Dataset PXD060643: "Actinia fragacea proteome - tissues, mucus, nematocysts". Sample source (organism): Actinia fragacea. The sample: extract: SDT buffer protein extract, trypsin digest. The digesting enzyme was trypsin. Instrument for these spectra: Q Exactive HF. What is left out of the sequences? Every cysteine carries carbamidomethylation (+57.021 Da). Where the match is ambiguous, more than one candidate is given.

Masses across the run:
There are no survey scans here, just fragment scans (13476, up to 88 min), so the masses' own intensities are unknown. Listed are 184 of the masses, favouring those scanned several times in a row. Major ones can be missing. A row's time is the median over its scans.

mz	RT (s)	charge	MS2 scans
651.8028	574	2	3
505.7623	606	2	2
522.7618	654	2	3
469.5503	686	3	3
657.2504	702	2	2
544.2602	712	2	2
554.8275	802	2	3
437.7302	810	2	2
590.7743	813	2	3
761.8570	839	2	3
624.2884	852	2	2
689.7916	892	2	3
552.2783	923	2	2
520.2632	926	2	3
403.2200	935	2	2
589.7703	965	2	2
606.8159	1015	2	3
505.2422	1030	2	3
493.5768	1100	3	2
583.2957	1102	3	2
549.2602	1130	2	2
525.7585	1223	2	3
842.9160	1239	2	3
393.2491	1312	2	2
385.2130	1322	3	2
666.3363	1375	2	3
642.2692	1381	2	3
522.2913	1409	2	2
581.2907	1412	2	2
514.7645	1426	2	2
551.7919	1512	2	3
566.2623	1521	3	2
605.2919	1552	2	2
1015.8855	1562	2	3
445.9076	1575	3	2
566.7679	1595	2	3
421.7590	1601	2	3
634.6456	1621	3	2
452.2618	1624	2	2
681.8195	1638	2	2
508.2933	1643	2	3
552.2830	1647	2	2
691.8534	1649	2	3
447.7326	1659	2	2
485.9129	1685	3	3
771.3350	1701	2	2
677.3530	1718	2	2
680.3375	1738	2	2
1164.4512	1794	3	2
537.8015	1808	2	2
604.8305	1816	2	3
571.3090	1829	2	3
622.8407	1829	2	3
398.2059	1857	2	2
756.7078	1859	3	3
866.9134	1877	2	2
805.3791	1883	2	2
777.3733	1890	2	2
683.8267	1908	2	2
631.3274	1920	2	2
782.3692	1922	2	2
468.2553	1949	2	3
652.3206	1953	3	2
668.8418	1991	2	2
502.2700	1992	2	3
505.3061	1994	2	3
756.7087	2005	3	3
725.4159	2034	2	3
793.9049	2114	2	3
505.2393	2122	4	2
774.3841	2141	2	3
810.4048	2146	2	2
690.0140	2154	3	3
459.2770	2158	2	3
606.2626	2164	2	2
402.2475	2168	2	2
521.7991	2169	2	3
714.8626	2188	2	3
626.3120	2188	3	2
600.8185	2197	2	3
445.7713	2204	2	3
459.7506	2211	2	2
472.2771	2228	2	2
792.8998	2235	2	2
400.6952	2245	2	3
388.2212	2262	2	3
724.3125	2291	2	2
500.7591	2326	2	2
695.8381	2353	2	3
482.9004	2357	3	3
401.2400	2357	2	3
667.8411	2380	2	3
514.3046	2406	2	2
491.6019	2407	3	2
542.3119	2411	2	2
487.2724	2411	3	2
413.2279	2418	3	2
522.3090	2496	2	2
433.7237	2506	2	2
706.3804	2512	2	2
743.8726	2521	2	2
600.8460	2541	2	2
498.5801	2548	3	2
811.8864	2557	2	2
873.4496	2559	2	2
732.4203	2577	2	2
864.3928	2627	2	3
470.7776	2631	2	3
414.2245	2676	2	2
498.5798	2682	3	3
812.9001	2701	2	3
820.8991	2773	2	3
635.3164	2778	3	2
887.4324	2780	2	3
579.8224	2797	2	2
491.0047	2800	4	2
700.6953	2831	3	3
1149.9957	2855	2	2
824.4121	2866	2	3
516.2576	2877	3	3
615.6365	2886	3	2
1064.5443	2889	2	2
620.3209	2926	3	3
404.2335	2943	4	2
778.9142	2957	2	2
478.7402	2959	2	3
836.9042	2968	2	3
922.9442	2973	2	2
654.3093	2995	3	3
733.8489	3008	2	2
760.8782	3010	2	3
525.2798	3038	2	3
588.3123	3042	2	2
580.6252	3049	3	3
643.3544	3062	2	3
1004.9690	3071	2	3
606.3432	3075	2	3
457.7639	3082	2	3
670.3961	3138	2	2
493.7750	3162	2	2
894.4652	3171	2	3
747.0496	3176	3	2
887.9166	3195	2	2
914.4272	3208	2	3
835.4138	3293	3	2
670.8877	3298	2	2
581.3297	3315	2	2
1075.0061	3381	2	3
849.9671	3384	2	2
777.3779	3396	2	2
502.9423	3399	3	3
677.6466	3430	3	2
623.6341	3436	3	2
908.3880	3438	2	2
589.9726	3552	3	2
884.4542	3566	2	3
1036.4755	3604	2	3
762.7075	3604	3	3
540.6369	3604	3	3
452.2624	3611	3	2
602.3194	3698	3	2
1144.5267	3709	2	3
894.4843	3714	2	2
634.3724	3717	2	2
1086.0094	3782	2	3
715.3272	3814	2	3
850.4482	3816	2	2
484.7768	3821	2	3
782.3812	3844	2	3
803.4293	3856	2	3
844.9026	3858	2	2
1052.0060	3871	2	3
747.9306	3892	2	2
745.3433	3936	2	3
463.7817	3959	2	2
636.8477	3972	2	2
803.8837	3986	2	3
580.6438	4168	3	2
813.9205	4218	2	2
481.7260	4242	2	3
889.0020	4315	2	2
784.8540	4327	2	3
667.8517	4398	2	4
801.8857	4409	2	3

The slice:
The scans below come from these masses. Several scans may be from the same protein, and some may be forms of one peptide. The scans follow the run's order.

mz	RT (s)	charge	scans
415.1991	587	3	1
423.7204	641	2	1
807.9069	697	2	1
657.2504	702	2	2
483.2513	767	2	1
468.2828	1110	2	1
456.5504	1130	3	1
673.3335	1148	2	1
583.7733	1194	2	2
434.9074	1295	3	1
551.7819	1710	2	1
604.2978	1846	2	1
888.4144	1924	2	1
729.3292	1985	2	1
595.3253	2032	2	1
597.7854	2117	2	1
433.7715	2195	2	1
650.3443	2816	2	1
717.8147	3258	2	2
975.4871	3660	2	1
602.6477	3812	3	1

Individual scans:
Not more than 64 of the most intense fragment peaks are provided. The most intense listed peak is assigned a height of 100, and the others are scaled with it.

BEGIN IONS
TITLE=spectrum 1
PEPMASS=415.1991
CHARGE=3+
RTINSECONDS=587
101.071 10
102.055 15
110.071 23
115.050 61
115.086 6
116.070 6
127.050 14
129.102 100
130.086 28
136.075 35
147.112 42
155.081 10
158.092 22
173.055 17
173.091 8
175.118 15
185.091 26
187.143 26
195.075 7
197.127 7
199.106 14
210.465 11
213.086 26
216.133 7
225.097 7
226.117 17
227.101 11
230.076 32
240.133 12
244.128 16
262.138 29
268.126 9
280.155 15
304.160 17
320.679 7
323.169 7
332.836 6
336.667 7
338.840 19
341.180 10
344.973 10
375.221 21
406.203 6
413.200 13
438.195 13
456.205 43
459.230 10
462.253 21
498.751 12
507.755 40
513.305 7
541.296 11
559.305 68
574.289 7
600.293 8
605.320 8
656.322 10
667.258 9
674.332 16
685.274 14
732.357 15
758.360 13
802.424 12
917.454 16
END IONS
Putative peptide: GGDPDKDPSLDK
Certainty: 99%
From: NADH dehydrogenase [ubiquinone] 1 beta subcomplex subunit 8, mitochondrial-like (LOC116288201, A0A6P8HE19, Actinia tenebrosa)
Fragment annotation: 115.050 b2, 129.102 y1-H2O, 130.086 y1-NH3, 147.112 y1, 173.055 internal-GD, 185.091 internal-PS, 213.086 internal-DP, 230.076 b3, 244.128 y2-H2O, 262.138 y2, 280.155 y5^2+, 338.840 y9^3+, 341.180 internal-PDK, 375.221 y3, 413.200 internal-DPSL, 456.205 internal-DPDK, 459.230 y8^2+, 462.253 y4, 498.751 y9-H2O^2+, 507.755 y9^2+, 541.296 y5-H2O, 559.305 y5, 656.322 y6-H2O, 667.258 b7-H2O, 674.332 y6, 685.274 b7, 802.424 y7, 917.454 y8

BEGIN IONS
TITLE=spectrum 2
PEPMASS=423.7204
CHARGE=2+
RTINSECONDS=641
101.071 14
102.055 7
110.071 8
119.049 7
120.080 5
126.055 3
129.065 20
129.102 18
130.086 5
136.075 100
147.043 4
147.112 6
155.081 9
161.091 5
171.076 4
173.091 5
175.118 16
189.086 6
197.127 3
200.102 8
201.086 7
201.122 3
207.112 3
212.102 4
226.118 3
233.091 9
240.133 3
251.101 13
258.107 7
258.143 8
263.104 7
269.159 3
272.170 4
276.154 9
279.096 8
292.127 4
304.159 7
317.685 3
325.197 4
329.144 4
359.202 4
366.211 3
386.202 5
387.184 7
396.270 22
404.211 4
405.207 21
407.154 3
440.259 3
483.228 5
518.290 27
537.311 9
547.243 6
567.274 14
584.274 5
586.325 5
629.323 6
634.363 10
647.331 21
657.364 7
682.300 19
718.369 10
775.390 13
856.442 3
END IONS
Putative peptide: AGAEITER
Certainty: 99%
From: Uncharacterized protein LOC116298688 (LOC116298688, A0A6P8I579, Actinia tenebrosa)
Fragment annotation: 101.071 a2, 102.055 imm E, 129.065 b2, 175.118 y1, 200.102 b3, 258.107 internal-GAE, 304.159 y2, 329.144 b4, 405.207 y3, 518.290 y4, 629.323 y5-H2O, 647.331 y5, 718.369 y6, 775.390 y7

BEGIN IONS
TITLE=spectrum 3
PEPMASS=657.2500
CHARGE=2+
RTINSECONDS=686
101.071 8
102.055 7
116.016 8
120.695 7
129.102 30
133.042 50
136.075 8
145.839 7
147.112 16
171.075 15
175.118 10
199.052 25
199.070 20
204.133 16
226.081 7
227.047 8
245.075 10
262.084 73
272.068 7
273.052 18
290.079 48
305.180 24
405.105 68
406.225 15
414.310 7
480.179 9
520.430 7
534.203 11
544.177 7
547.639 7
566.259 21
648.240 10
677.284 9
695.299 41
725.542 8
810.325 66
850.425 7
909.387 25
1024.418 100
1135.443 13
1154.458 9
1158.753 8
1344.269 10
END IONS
Putative peptide: CEDVDECTTGK
Certainty: 99%
From: Adhesion G protein-coupled receptor E2-like (LOC116294933, A0A6P8HTC8, Actinia tenebrosa)
Fragment annotation: 102.055 imm E, 129.102 y1-H2O, 133.042 a1, 147.112 y1, 204.133 y2, 245.075 internal-ED, 262.084 a2, 272.068 b2-H2O, 290.079 b2, 305.180 y3, 405.105 b3, 406.225 y4, 566.259 y5, 648.240 p-H2O^2+, 677.284 y6-H2O, 695.299 y6, 810.325 y7, 909.387 y8, 1024.418 y9, 1135.443 y10-H2O

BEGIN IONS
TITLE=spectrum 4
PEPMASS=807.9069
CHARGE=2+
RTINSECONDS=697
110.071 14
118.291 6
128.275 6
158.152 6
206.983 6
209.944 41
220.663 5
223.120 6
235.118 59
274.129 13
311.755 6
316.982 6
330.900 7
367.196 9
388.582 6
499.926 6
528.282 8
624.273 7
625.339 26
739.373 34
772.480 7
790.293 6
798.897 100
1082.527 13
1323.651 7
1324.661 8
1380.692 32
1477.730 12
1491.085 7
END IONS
Putative peptide: HPGAGINQSQPPQQR
Certainty: 90%
From: RNA helicase (LOC116291799, A0A6P8HGB7, Actinia tenebrosa)
Fragment annotation: 110.071 imm H, 235.118 b2, 274.129 b3-H2O, 528.282 y4, 625.339 y5, 739.373 y14^2+, 798.897 p-H2O^2+, 1082.527 y9, 1323.651 y12, 1324.661 y12 13C, 1380.692 y13, 1477.730 y14

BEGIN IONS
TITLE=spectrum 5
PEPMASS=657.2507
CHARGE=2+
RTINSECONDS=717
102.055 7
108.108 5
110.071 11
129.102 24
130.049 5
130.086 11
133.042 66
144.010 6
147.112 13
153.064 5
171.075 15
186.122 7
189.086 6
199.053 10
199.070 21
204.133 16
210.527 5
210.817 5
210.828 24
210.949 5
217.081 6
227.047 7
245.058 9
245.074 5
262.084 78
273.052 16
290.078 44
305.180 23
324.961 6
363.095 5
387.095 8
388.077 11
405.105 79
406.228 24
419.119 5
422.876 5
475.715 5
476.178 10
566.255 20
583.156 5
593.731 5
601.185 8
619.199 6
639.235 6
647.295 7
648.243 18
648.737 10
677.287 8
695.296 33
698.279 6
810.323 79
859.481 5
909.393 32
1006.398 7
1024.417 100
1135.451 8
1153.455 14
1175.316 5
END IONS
Same precursor as scan 3. Shared peaks include scan 3's y2, y3, y4, y5, y6, y7, y8 and y9.
Putative peptide: CEDVDECTTGK
Certainty: 99%
From: Adhesion G protein-coupled receptor E2-like (LOC116294933, A0A6P8HTC8, Actinia tenebrosa)
Fragment annotation: 102.055 imm E, 129.102 y1-H2O, 130.086 y1-NH3, 133.042 a1, 147.112 y1, 186.122 y2-H2O, 204.133 y2, 217.081 internal-ED-CO, 245.074 internal-ED, 262.084 a2, 290.078 b2, 305.180 y3, 387.095 b3-H2O, 405.105 b3, 406.228 y4, 566.255 y5, 601.185 b5-H2O, 619.199 b5, 648.243 p-H2O^2+, 648.737 p-NH3^2+, 677.287 y6-H2O, 695.296 y6, 810.323 y7, 909.393 y8, 1024.417 y9, 1135.451 y10-H2O, 1153.455 y10

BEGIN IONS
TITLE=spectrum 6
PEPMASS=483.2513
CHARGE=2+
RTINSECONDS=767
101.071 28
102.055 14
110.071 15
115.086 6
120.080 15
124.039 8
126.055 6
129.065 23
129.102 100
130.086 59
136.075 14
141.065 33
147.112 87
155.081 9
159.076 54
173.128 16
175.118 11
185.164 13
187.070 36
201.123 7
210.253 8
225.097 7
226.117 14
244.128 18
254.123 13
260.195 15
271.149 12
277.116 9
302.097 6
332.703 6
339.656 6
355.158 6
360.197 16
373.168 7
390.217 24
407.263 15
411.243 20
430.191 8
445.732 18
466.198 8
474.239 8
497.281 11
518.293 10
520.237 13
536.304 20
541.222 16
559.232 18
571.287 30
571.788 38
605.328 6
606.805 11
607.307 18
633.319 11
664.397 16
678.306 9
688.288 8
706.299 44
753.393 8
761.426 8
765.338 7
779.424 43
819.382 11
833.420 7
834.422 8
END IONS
Putative peptide: GEDKEFIK
Certainty: 99%
From: Multifunctional fusion protein (LOC116293545, A0A6P8HW32, Actinia tenebrosa)
Fragment annotation: 102.055 imm E, 120.080 imm F, 129.102 y1-H2O, 130.086 y1-NH3, 147.112 y1, 159.076 a2, 187.070 b2, 244.128 internal-DK, 260.195 y2, 277.116 internal-EF, 302.097 b3, 332.703 y5^2+, 355.158 internal-EDK-H2O, 373.168 internal-EDK, 390.217 y6^2+, 407.263 y3, 430.191 b4, 445.732 y7-H2O^2+, 474.239 p-H2O^2+, 518.293 y4-H2O, 520.237 internal-DKEF, 536.304 y4, 541.222 b5-H2O, 559.232 b5, 664.397 y5, 678.306 a6, 688.288 b6-H2O, 706.299 b6, 779.424 y6, 819.382 b7

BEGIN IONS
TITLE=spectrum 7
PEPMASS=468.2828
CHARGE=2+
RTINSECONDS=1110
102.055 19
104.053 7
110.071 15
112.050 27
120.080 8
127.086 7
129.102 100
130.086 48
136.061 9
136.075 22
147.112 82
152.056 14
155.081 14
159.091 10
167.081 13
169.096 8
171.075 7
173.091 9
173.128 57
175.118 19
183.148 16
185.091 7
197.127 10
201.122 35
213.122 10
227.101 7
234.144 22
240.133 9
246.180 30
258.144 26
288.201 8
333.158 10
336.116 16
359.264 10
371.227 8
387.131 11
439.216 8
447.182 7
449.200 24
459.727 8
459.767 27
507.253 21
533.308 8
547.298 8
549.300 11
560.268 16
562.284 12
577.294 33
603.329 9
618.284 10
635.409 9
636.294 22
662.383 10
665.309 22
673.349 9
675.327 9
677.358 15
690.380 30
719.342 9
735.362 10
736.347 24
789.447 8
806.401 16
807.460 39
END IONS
Putative peptide: KGDYIIVK
Certainty: 99%
From: Sorbin and SH3 domain-containing protein 1 homolog isoform X1 (LOC116305057, A0A6P8IXZ5, Actinia tenebrosa)
Fragment annotation: 129.102 y1-H2O, 130.086 y1-NH3, 136.075 imm Y, 147.112 y1, 169.096 b2-NH3, 246.180 y2, 336.116 internal-GDY, 359.264 y3, 447.182 b4-NH3, 449.200 internal-GDYI, 459.767 p-NH3^2+, 549.300 a5, 560.268 b5-NH3, 577.294 b5, 635.409 y5, 662.383 a6, 673.349 b6-NH3, 690.380 b6, 789.447 b7, 807.460 y7

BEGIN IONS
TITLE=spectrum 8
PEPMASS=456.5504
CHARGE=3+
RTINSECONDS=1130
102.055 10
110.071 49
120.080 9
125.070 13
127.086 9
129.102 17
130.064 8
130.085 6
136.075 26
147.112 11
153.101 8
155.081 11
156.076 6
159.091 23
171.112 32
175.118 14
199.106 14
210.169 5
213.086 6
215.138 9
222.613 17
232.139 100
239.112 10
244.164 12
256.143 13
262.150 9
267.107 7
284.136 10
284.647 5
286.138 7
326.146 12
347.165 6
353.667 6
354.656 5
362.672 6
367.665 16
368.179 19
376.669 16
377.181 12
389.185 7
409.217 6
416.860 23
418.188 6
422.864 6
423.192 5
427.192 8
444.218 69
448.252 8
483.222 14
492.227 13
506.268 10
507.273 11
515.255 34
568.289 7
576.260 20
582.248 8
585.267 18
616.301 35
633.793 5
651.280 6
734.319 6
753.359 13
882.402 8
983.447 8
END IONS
Putative peptide: TPWTEHTAPDGR
Certainty: 99%
From: Pre-mRNA-processing factor 40 homolog B-like (LOC116307888, A0A6P8JBK3, Actinia tenebrosa)
Fragment annotation: 102.055 imm E, 110.071 imm H, 159.091 imm W, 171.112 a2, 175.118 y1, 199.106 b2, 213.086 internal-PD, 222.613 y4^2+, 232.139 y2, 239.112 internal-HT, 256.143 internal-PW-CO, 267.107 internal-EH, 284.136 internal-PW, 347.165 y3, 367.665 b6-H2O^2+, 368.179 y7-H2O^2+, 376.669 b6^2+, 377.181 y7^2+, 418.188 b7-H2O^2+, 422.864 y11^3+, 427.192 b7^2+, 444.218 y4, 483.222 y9-H2O^2+, 492.227 y9^2+, 515.255 y5, 576.260 y10-H2O^2+, 585.267 y10^2+, 616.301 y6, 633.793 y11^2+, 651.280 internal-PWTEH, 734.319 b6-H2O, 753.359 y7, 882.402 y8, 983.447 y9

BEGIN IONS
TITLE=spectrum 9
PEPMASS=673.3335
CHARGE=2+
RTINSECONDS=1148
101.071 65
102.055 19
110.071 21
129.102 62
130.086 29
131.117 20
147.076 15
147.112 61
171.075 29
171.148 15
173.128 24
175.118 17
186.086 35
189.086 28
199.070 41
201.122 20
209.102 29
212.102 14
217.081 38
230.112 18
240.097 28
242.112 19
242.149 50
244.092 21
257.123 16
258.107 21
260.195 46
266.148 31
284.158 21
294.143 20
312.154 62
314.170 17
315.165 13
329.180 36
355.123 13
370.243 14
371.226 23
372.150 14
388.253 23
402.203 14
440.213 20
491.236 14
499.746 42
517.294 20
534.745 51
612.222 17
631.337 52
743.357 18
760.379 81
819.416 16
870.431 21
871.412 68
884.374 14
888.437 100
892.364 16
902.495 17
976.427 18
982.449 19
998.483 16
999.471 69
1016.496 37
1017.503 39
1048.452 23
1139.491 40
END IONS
Putative peptide: ESLQQENEQLK
Certainty: 99%
From: Dynactin subunit 1 (LOC116291280, A0A6P8HNU3, Actinia tenebrosa)
Fragment annotation: 101.071 imm Q, 102.055 a1, 129.102 y1-H2O, 130.086 y1-NH3, 147.112 y1, 173.128 internal-SL-CO, 189.086 a2, 199.070 b2-H2O, 201.122 internal-SL, 217.081 b2, 230.112 internal-QE-CO, 240.097 internal-QE-H2O, 242.149 internal-LQ, 244.092 internal-EN, 257.123 internal-QQ, 258.107 internal-QE, 260.195 y2, 312.154 b3-H2O, 329.180 internal-SLQ, 370.243 y3-H2O, 371.226 y3-NH3, 372.150 internal-QEN, 388.253 y3, 440.213 b4-H2O, 499.746 y8-H2O^2+, 517.294 y4, 631.337 y5, 743.357 y6-NH3, 760.379 y6, 870.431 y7-H2O, 871.412 y7-NH3, 888.437 y7, 998.483 y8-H2O, 999.471 y8-NH3, 1016.496 y8, 1017.503 y8 13C

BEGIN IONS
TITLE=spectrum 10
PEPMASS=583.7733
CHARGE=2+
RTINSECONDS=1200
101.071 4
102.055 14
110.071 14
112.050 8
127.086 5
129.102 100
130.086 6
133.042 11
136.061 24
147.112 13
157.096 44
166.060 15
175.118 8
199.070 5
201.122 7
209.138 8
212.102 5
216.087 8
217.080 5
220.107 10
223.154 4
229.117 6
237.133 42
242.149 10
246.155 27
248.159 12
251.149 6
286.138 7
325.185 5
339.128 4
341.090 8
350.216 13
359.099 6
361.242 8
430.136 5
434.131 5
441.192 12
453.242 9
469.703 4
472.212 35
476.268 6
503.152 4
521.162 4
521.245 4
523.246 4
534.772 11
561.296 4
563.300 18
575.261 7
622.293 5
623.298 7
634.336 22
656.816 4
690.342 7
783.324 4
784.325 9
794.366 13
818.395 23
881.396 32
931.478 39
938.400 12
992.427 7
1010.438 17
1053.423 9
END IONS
Putative peptide: GVESCASDITK
Certainty: 99%
From: Myb-like protein X (LOC116293919, A0A6P8HNM3, Actinia tenebrosa)
Fragment annotation: 102.055 imm E, 129.102 a2, 130.086 y1-NH3, 133.042 imm C(cam), 147.112 y1, 157.096 b2, 248.159 y2, 286.138 b3, 361.242 y3, 434.131 internal-CASD, 476.268 y4, 563.300 y5, 634.336 y6, 794.366 y7, 881.396 y8, 992.427 y9-H2O, 1010.438 y9

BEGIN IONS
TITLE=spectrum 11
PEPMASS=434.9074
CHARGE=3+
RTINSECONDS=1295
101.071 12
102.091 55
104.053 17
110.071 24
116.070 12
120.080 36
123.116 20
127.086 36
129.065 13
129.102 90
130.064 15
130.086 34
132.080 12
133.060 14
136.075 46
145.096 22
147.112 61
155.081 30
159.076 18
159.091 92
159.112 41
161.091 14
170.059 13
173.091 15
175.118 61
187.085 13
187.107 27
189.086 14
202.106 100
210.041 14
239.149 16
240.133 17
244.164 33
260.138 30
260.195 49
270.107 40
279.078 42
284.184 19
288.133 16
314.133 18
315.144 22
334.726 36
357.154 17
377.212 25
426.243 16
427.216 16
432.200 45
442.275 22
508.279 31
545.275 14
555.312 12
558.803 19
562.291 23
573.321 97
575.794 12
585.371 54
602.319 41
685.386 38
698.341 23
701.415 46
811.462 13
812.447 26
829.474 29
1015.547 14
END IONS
Putative peptide: VSTWQKPSELK
Certainty: 99%
From: Pre-mRNA-processing factor 40 homolog B-like (LOC116307888, A0A6P8JBK3, Actinia tenebrosa)
Fragment annotation: 101.071 imm Q, 129.102 y1-H2O, 130.086 y1-NH3, 147.112 y1, 159.091 imm W, 159.112 a2, 187.107 b2, 260.195 y2, 314.133 internal-PSE, 427.216 internal-PSEL, 508.279 y8^2+, 555.312 y5-H2O, 558.803 y9^2+, 573.321 y5, 602.319 y10^2+, 701.415 y6, 811.462 y7-H2O, 812.447 y7-NH3, 829.474 y7, 1015.547 y8

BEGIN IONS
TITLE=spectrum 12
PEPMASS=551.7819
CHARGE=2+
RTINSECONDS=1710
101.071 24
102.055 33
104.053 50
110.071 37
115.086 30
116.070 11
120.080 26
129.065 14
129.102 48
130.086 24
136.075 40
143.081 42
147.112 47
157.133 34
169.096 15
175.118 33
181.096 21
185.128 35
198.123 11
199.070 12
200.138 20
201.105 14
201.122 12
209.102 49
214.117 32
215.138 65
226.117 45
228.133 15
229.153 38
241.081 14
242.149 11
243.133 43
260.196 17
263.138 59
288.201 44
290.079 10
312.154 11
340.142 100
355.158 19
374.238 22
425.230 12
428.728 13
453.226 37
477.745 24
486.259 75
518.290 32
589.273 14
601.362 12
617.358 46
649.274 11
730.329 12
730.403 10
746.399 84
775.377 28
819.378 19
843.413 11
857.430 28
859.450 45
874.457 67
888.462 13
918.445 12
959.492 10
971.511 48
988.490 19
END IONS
Putative peptide: MPQEVTEIR
Certainty: 99%
From: Sorbin and SH3 domain-containing protein 1 homolog isoform X1 (LOC116305057, A0A6P8IXZ5, Actinia tenebrosa)
Fragment annotation: 101.071 imm Q, 102.055 imm E, 104.053 imm M, 175.118 y1, 201.105 a2, 288.201 y2, 355.158 internal-PQE, 428.728 y7-H2O^2+, 477.745 y8-NH3^2+, 486.259 y8^2+, 518.290 y4, 617.358 y5, 746.399 y6, 857.430 y7-NH3, 874.457 y7, 971.511 y8

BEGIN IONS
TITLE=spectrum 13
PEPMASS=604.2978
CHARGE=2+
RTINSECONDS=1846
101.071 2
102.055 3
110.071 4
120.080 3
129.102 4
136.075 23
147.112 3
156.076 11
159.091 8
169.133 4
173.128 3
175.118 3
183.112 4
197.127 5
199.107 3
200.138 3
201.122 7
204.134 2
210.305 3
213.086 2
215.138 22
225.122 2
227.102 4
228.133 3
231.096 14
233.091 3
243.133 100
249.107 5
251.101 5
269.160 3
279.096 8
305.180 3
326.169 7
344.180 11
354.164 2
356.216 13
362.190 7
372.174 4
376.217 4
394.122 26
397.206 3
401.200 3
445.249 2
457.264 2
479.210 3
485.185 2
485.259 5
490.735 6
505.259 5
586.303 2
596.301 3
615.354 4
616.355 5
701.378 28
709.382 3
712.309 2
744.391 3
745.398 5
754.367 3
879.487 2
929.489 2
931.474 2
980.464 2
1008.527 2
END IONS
Putative peptide: YDDIPVEATGK
Certainty: 99%
From: RNA helicase (LOC116291799, A0A6P8HGB7, Actinia tenebrosa)
Fragment annotation: 102.055 imm E, 129.102 y1-H2O, 136.075 imm Y, 147.112 y1, 204.134 y2, 251.101 a2, 279.096 b2, 305.180 y3, 326.169 internal-DIP, 376.217 y4, 394.122 b3, 397.206 internal-PVEA, 505.259 y5, 701.378 y7, 929.489 y9
Apparently also in the isolation window: VTEAVLSAQYK, charge 2, m/z 604.83; its peaks: 201.122 b2, 401.200 b4, 596.301 y5, 709.382 y6, 879.487 y8, 1008.527 y9

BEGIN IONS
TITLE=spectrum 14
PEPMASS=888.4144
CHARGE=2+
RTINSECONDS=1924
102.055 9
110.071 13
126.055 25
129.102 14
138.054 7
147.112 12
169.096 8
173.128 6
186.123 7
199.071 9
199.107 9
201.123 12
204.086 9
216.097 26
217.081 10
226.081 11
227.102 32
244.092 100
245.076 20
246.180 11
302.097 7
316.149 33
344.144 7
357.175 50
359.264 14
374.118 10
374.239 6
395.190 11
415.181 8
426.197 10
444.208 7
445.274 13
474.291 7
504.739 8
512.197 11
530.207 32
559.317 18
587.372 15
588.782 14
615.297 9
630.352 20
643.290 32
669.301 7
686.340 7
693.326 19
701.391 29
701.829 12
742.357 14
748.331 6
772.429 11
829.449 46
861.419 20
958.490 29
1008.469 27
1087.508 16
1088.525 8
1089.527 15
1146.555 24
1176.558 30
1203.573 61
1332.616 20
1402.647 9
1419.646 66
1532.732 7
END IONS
Putative peptide: NEISEGGMEGAAANAQVK
Certainty: 99%
From: Dynactin subunit 1 (LOC116291280, A0A6P8HNU3, Actinia tenebrosa)
Fragment annotation: 102.055 imm E, 129.102 y1-H2O, 147.112 y1, 173.128 internal-IS-CO, 199.071 internal-SE-H2O, 201.123 internal-IS, 216.097 a2, 217.081 internal-SE, 226.081 b2-H2O, 244.092 b2, 246.180 y2, 357.175 b3, 374.239 y3, 426.197 b4-H2O, 444.208 b4, 445.274 y4, 559.317 y5, 630.352 y6, 701.391 y7, 772.429 y8, 829.449 y9, 958.490 y10, 1089.527 y11, 1146.555 y12, 1203.573 y13, 1332.616 y14, 1419.646 y15, 1532.732 y16

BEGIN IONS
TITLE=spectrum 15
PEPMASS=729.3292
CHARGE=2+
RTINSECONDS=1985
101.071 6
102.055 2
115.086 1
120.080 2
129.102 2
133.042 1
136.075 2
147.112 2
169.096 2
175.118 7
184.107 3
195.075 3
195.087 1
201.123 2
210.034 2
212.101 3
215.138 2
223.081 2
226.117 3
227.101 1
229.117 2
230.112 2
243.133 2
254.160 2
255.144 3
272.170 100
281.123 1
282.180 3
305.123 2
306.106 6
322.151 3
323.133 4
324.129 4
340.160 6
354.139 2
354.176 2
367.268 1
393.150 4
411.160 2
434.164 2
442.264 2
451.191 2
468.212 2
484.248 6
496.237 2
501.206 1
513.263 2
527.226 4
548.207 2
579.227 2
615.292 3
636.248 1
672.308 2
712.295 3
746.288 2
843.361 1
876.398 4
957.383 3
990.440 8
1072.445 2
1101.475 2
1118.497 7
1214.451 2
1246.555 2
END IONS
Putative peptide: NPQQNFNMPDPR
Certainty: 90%
From: RNA helicase (LOC116291799, A0A6P8HGB7, Actinia tenebrosa)
Fragment annotation: 101.071 imm Q, 120.080 imm F, 175.118 y1, 184.107 a2, 195.075 b2-NH3, 212.101 b2, 226.117 internal-PQ, 254.160 y2-H2O, 255.144 y2-NH3, 272.170 y2, 322.151 b3-H2O, 323.133 b3-NH3, 340.160 b3, 354.176 internal-PQQ, 451.191 b4-NH3, 468.212 b4, 484.248 y4, 615.292 y5, 672.308 y11^2+, 712.295 b6-NH3, 876.398 y7, 957.383 b8-NH3, 990.440 y8, 1101.475 y9-NH3, 1118.497 y9, 1246.555 y10

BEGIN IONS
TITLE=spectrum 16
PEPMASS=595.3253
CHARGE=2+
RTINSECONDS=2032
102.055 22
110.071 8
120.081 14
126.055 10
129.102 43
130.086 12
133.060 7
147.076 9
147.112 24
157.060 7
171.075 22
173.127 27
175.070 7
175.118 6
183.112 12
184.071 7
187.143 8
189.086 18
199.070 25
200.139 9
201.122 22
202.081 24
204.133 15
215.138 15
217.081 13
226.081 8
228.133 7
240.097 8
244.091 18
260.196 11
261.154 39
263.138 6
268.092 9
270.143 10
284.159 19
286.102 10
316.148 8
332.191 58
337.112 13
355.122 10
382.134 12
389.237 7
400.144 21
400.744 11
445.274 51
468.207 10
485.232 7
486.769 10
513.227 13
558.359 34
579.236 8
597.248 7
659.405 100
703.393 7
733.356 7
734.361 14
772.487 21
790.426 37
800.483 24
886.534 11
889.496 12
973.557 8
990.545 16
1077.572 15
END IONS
Putative peptide: ESSNITILAGGK
Certainty: 99%
From: Multifunctional fusion protein (LOC116293545, A0A6P8HW32, Actinia tenebrosa)
Fragment annotation: 102.055 a1, 129.102 y1-H2O, 130.086 y1-NH3, 147.076 internal-SS-CO, 147.112 y1, 157.060 internal-SS-H2O, 175.070 internal-SS, 184.071 internal-SN-H2O, 187.143 internal-IT-CO, 189.086 a2, 199.070 b2-H2O, 200.139 internal-NI-CO, 202.081 internal-SN, 204.133 y2, 215.138 internal-IT, 217.081 b2, 228.133 internal-NI, 261.154 y3, 286.102 b3-H2O, 332.191 y4, 400.144 b4-H2O, 445.274 y5, 513.227 b5-H2O, 558.359 y6, 659.405 y7, 772.487 y8, 886.534 y9, 973.557 y10

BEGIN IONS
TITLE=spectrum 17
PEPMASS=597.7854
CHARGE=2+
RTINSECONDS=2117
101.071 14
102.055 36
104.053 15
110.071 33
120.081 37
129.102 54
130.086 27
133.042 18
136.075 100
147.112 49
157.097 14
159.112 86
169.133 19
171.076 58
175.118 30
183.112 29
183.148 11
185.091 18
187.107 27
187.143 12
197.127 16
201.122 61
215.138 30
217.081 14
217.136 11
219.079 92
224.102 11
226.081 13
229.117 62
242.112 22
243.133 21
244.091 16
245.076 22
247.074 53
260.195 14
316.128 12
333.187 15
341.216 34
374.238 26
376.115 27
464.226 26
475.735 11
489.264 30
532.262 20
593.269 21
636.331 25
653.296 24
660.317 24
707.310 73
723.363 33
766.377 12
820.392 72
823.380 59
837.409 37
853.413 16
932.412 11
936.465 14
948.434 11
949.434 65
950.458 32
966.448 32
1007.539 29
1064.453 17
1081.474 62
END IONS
Putative peptide: IDENSFDNIK
Certainty: 99%
From: Multifunctional fusion protein (LOC116293545, A0A6P8HW32, Actinia tenebrosa)
Fragment annotation: 102.055 imm E, 120.081 imm F, 129.102 y1-H2O, 130.086 y1-NH3, 147.112 y1, 201.122 a2, 229.117 b2, 260.195 y2, 374.238 y3, 489.264 y4, 636.331 y5, 723.363 y6, 837.409 y7, 948.434 y8-H2O, 966.448 y8, 1064.453 y9-NH3, 1081.474 y9

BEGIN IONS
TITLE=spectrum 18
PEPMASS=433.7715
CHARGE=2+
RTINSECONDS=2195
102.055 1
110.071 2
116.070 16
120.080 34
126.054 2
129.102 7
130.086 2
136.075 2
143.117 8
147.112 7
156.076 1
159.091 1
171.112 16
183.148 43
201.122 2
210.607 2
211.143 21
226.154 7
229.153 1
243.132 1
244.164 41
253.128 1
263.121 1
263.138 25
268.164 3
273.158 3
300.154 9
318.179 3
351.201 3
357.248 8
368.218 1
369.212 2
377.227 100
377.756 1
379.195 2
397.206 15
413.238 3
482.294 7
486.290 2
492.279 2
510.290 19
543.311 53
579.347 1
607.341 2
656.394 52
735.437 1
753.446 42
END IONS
Putative peptide: IPLGELPK
Certainty: 99%
From: Adhesion G protein-coupled receptor E2-like (LOC116294933, A0A6P8HTC8, Actinia tenebrosa)
Fragment annotation: 102.055 imm E, 129.102 y1-H2O, 130.086 y1-NH3, 143.117 internal-LG-CO, 147.112 y1, 171.112 internal-LG, 183.148 a2, 211.143 b2, 226.154 y2-H2O, 243.132 internal-EL, 244.164 y2, 268.164 internal-PLG, 300.154 internal-LGE, 357.248 y3, 368.218 y7-H2O^2+, 377.227 y7^2+, 397.206 internal-PLGE, 413.238 internal-LGEL, 482.294 a5, 486.290 y4, 492.279 b5-H2O, 510.290 b5, 543.311 y5, 607.341 internal-PLGELP, 656.394 y6, 735.437 y7-H2O, 753.446 y7

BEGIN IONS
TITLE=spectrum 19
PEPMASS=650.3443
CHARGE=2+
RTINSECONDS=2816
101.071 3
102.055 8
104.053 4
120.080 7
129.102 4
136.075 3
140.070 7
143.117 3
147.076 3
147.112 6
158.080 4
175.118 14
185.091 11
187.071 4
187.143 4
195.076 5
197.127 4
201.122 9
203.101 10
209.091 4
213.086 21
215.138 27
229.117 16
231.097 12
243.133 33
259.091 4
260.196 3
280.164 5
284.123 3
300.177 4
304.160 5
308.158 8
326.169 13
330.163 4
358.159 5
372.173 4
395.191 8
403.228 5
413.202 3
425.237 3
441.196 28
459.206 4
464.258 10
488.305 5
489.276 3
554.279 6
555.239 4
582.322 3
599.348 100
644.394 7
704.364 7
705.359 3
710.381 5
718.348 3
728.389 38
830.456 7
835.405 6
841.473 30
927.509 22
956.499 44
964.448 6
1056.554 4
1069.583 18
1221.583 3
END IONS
Putative peptide: ETLDLEPVVER
Certainty: 99%
From: Myb-like protein X (LOC116293919, A0A6P8HNM3, Actinia tenebrosa)
Fragment annotation: 102.055 a1, 175.118 y1, 187.143 internal-TL-CO, 197.127 internal-PV, 201.122 internal-LD-CO, 203.101 a2, 213.086 b2-H2O, 215.138 internal-TL, 229.117 internal-LD, 231.097 b2, 243.133 internal-LE, 300.177 y5^2+, 304.160 y2, 326.169 b3-H2O, 330.163 internal-TLD, 358.159 internal-DLE, 403.228 y3, 425.237 internal-EPVV, 441.196 b4-H2O, 459.206 b4, 554.279 b5-H2O, 582.322 y5-NH3, 599.348 y5, 710.381 y6-H2O, 728.389 y6, 841.473 y7, 956.499 y8, 1069.583 y9

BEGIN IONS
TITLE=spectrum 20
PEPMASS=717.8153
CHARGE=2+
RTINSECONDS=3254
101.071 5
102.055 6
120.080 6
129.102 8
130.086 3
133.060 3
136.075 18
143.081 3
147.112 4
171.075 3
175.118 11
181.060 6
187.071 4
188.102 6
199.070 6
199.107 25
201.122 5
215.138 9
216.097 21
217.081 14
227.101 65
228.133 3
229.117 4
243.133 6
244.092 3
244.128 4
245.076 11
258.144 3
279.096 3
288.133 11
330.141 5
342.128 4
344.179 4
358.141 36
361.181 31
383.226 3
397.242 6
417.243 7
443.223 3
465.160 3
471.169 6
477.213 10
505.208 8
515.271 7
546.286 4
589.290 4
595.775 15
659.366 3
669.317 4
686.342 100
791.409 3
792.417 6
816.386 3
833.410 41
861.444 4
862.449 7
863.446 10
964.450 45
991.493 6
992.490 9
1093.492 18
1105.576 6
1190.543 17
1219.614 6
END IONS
Putative peptide: DEPEMFPLDGER
Certainty: 99%
From: Sorbin and SH3 domain-containing protein 1 homolog isoform X1 (LOC116305057, A0A6P8IXZ5, Actinia tenebrosa)
Fragment annotation: 102.055 imm E, 120.080 imm F, 175.118 y1, 187.071 internal-GE, 199.107 internal-EP-CO, 201.122 internal-LD-CO, 217.081 a2, 227.101 internal-EP, 229.117 internal-LD, 245.076 b2, 342.128 b3, 358.141 internal-PEM, 361.181 y3, 471.169 b4, 505.208 internal-PEMF, 589.290 y5, 595.775 y10^2+, 669.317 y6-NH3, 686.342 y6, 816.386 y7-NH3, 833.410 y7, 964.450 y8, 1093.492 y9, 1190.543 y10

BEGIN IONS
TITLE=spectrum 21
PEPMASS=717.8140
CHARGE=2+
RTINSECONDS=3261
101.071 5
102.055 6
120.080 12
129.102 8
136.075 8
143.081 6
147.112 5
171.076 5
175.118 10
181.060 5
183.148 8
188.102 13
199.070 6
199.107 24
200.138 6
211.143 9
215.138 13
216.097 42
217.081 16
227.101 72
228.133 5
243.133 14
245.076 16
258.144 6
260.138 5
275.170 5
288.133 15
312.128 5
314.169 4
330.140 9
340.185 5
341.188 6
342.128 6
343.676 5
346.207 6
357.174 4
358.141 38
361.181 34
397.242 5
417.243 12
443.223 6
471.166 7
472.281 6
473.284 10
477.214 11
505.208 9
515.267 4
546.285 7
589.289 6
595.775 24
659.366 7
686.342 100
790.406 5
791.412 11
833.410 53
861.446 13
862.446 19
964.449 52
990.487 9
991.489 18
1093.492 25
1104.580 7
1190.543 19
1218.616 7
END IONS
Same precursor as scan 20 and at about the same time. Recurring here: scan 20's y3, y5, y6, y7, y8, y9, y10 and y10^2+.
Putative peptide: DEPEMFPLDGER
Certainty: 99%
From: Sorbin and SH3 domain-containing protein 1 homolog isoform X1 (LOC116305057, A0A6P8IXZ5, Actinia tenebrosa)
Fragment annotation: 102.055 imm E, 120.080 imm F, 175.118 y1, 183.148 internal-PL-CO, 199.107 internal-EP-CO, 211.143 internal-PL, 217.081 a2, 227.101 internal-EP, 245.076 b2, 342.128 b3, 343.676 y6^2+, 358.141 internal-PEM, 361.181 y3, 471.166 b4, 505.208 internal-PEMF, 589.289 y5, 595.775 y10^2+, 686.342 y6, 833.410 y7, 964.449 y8, 1093.492 y9, 1190.543 y10

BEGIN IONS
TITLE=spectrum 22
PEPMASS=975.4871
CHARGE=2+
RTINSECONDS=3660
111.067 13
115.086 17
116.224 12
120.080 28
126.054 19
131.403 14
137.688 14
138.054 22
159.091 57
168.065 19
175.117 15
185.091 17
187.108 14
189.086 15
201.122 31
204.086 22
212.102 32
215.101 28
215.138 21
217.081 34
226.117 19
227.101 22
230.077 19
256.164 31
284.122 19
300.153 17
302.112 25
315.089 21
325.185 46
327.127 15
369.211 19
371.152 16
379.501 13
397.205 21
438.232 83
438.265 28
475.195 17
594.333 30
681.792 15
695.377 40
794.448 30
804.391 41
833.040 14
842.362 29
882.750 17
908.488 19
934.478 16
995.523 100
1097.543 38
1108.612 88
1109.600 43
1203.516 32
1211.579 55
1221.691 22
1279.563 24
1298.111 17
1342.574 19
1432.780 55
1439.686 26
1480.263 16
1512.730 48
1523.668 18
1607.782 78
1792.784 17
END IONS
Putative peptide: SEWDPNIISNVTRPPQP
Certainty: 99%
From: Sorbin and SH3 domain-containing protein 1 homolog isoform X1 (LOC116305057, A0A6P8IXZ5, Actinia tenebrosa)
Fragment annotation: 159.091 imm W, 189.086 a2, 217.081 b2, 226.117 y2-H2O, 227.101 y2-NH3, 325.185 internal-PNI, 327.127 internal-DPN, 438.232 y4, 438.265 internal-PNII, 594.333 y5, 695.377 y6, 794.448 y7, 842.362 b7, 908.488 y8, 995.523 y9, 1108.612 y10, 1221.691 y11, 1432.780 y13, 1512.730 b13

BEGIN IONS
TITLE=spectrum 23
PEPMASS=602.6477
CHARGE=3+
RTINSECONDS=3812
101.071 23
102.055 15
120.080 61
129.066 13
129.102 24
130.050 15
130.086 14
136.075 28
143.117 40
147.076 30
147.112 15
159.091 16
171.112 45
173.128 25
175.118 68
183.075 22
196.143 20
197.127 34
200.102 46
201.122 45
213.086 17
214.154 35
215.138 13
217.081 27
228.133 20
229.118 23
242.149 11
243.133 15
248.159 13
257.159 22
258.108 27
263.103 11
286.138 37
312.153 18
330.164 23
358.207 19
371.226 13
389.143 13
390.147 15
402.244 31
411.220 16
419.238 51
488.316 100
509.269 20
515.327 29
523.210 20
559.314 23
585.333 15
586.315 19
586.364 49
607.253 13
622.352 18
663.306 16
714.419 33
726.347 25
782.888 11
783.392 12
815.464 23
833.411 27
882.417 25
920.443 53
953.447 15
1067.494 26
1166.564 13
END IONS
Putative peptide: QILGDIVNAFKDDETK
Certainty: 99%
From: Myb-like protein X (LOC116293919, A0A6P8HNM3, Actinia tenebrosa)
Fragment annotation: 101.071 a1, 102.055 imm E, 120.080 imm F, 129.102 y1-H2O, 130.086 y1-NH3, 147.112 y1, 214.154 a2, 242.149 b2, 248.159 y2, 286.138 internal-LGD, 509.269 b5-H2O, 607.253 y5, 622.352 b6-H2O, 726.347 y13^2+, 782.888 y14^2+, 783.392 y14^2+ 13C, 882.417 y7, 953.447 y8, 1067.494 y9, 1166.564 y10

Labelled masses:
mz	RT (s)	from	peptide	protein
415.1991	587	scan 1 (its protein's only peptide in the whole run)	GGDPDKDPSLDK	NADH dehydrogenase [ubiquinone] 1 beta subcomplex subunit 8, mitochondrial-like (A0A6P8HE19) (rests on one peptide)
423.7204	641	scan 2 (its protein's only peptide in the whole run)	AGAEITER	Uncharacterized protein LOC116298688 (A0A6P8I579) (rests on one peptide)
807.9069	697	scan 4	HPGAGINQSQPPQQR	RNA helicase (A0A6P8HGB7)
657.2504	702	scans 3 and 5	CEDVDECTTGK	Adhesion G protein-coupled receptor E2-like (A0A6P8HTC8)
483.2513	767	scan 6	GEDKEFIK	Multifunctional fusion protein (A0A6P8HW32)
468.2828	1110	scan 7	KGDYIIVK	Sorbin and SH3 domain-containing protein 1 homolog isoform X1 (A0A6P8IXZ5)
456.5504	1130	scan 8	TPWTEHTAPDGR	Pre-mRNA-processing factor 40 homolog B-like (A0A6P8JBK3)
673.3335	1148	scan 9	ESLQQENEQLK	Dynactin subunit 1 (A0A6P8HNU3)
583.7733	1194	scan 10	GVESCASDITK	Myb-like protein X (A0A6P8HNM3)
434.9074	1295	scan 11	VSTWQKPSELK	Pre-mRNA-processing factor 40 homolog B-like (A0A6P8JBK3)
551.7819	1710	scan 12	MPQEVTEIR	Sorbin and SH3 domain-containing protein 1 homolog isoform X1 (A0A6P8IXZ5)
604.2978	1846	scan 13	YDDIPVEATGK	RNA helicase (A0A6P8HGB7)
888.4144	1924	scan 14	NEISEGGMEGAAANAQVK	Dynactin subunit 1 (A0A6P8HNU3)
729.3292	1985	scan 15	NPQQNFNMPDPR	RNA helicase (A0A6P8HGB7)
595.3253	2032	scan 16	ESSNITILAGGK	Multifunctional fusion protein (A0A6P8HW32)
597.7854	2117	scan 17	IDENSFDNIK	Multifunctional fusion protein (A0A6P8HW32)
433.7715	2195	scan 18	IPLGELPK	Adhesion G protein-coupled receptor E2-like (A0A6P8HTC8)
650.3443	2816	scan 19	ETLDLEPVVER	Myb-like protein X (A0A6P8HNM3)
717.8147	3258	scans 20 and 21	DEPEMFPLDGER	Sorbin and SH3 domain-containing protein 1 homolog isoform X1 (A0A6P8IXZ5)
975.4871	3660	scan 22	SEWDPNIISNVTRPPQP	Sorbin and SH3 domain-containing protein 1 homolog isoform X1 (A0A6P8IXZ5)
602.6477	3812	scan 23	QILGDIVNAFKDDETK	Myb-like protein X (A0A6P8HNM3)

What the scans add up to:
- Scans 3, 5 and 18: 2 peptides of Adhesion G protein-coupled receptor E2-like (LOC116294933, A0A6P8HTC8, Actinia tenebrosa). These scans cover residues 25-32 and 156-166 of its 253 residues.
- Scans 4, 13 and 15: 3 peptides of RNA helicase (LOC116291799, A0A6P8HGB7, Actinia tenebrosa). These scans cover residues 28-42, 51-62 and 171-181 of its 654 residues.
- Scans 6, 16 and 17: 3 peptides of Multifunctional fusion protein (LOC116293545, A0A6P8HW32, Actinia tenebrosa). These scans cover residues 383-392, 400-411 and 475-482 of its 554 residues.
- Scans 7, 12, 20, 21 and 22: 4 peptides of Sorbin and SH3 domain-containing protein 1 homolog isoform X1 (LOC116305057, A0A6P8IXZ5, Actinia tenebrosa). These scans cover residues 156-172, 634-641, 787-795 and 857-868 of its 923 residues.
- Scans 8 and 11: 2 peptides of Pre-mRNA-processing factor 40 homolog B-like (LOC116307888, A0A6P8JBK3, Actinia tenebrosa). These scans cover residues 164-175 and 185-195 of its 797 residues.
- Scans 9 and 14: 2 peptides of Dynactin subunit 1 (LOC116291280, A0A6P8HNU3, Actinia tenebrosa). These scans cover residues 302-312 and 327-344 of its 828 residues.
- Scans 10, 19 and 23: 3 peptides of Myb-like protein X (LOC116293919, A0A6P8HNM3, Actinia tenebrosa). These scans cover residues 434-455 and 505-520 of its 577 residues.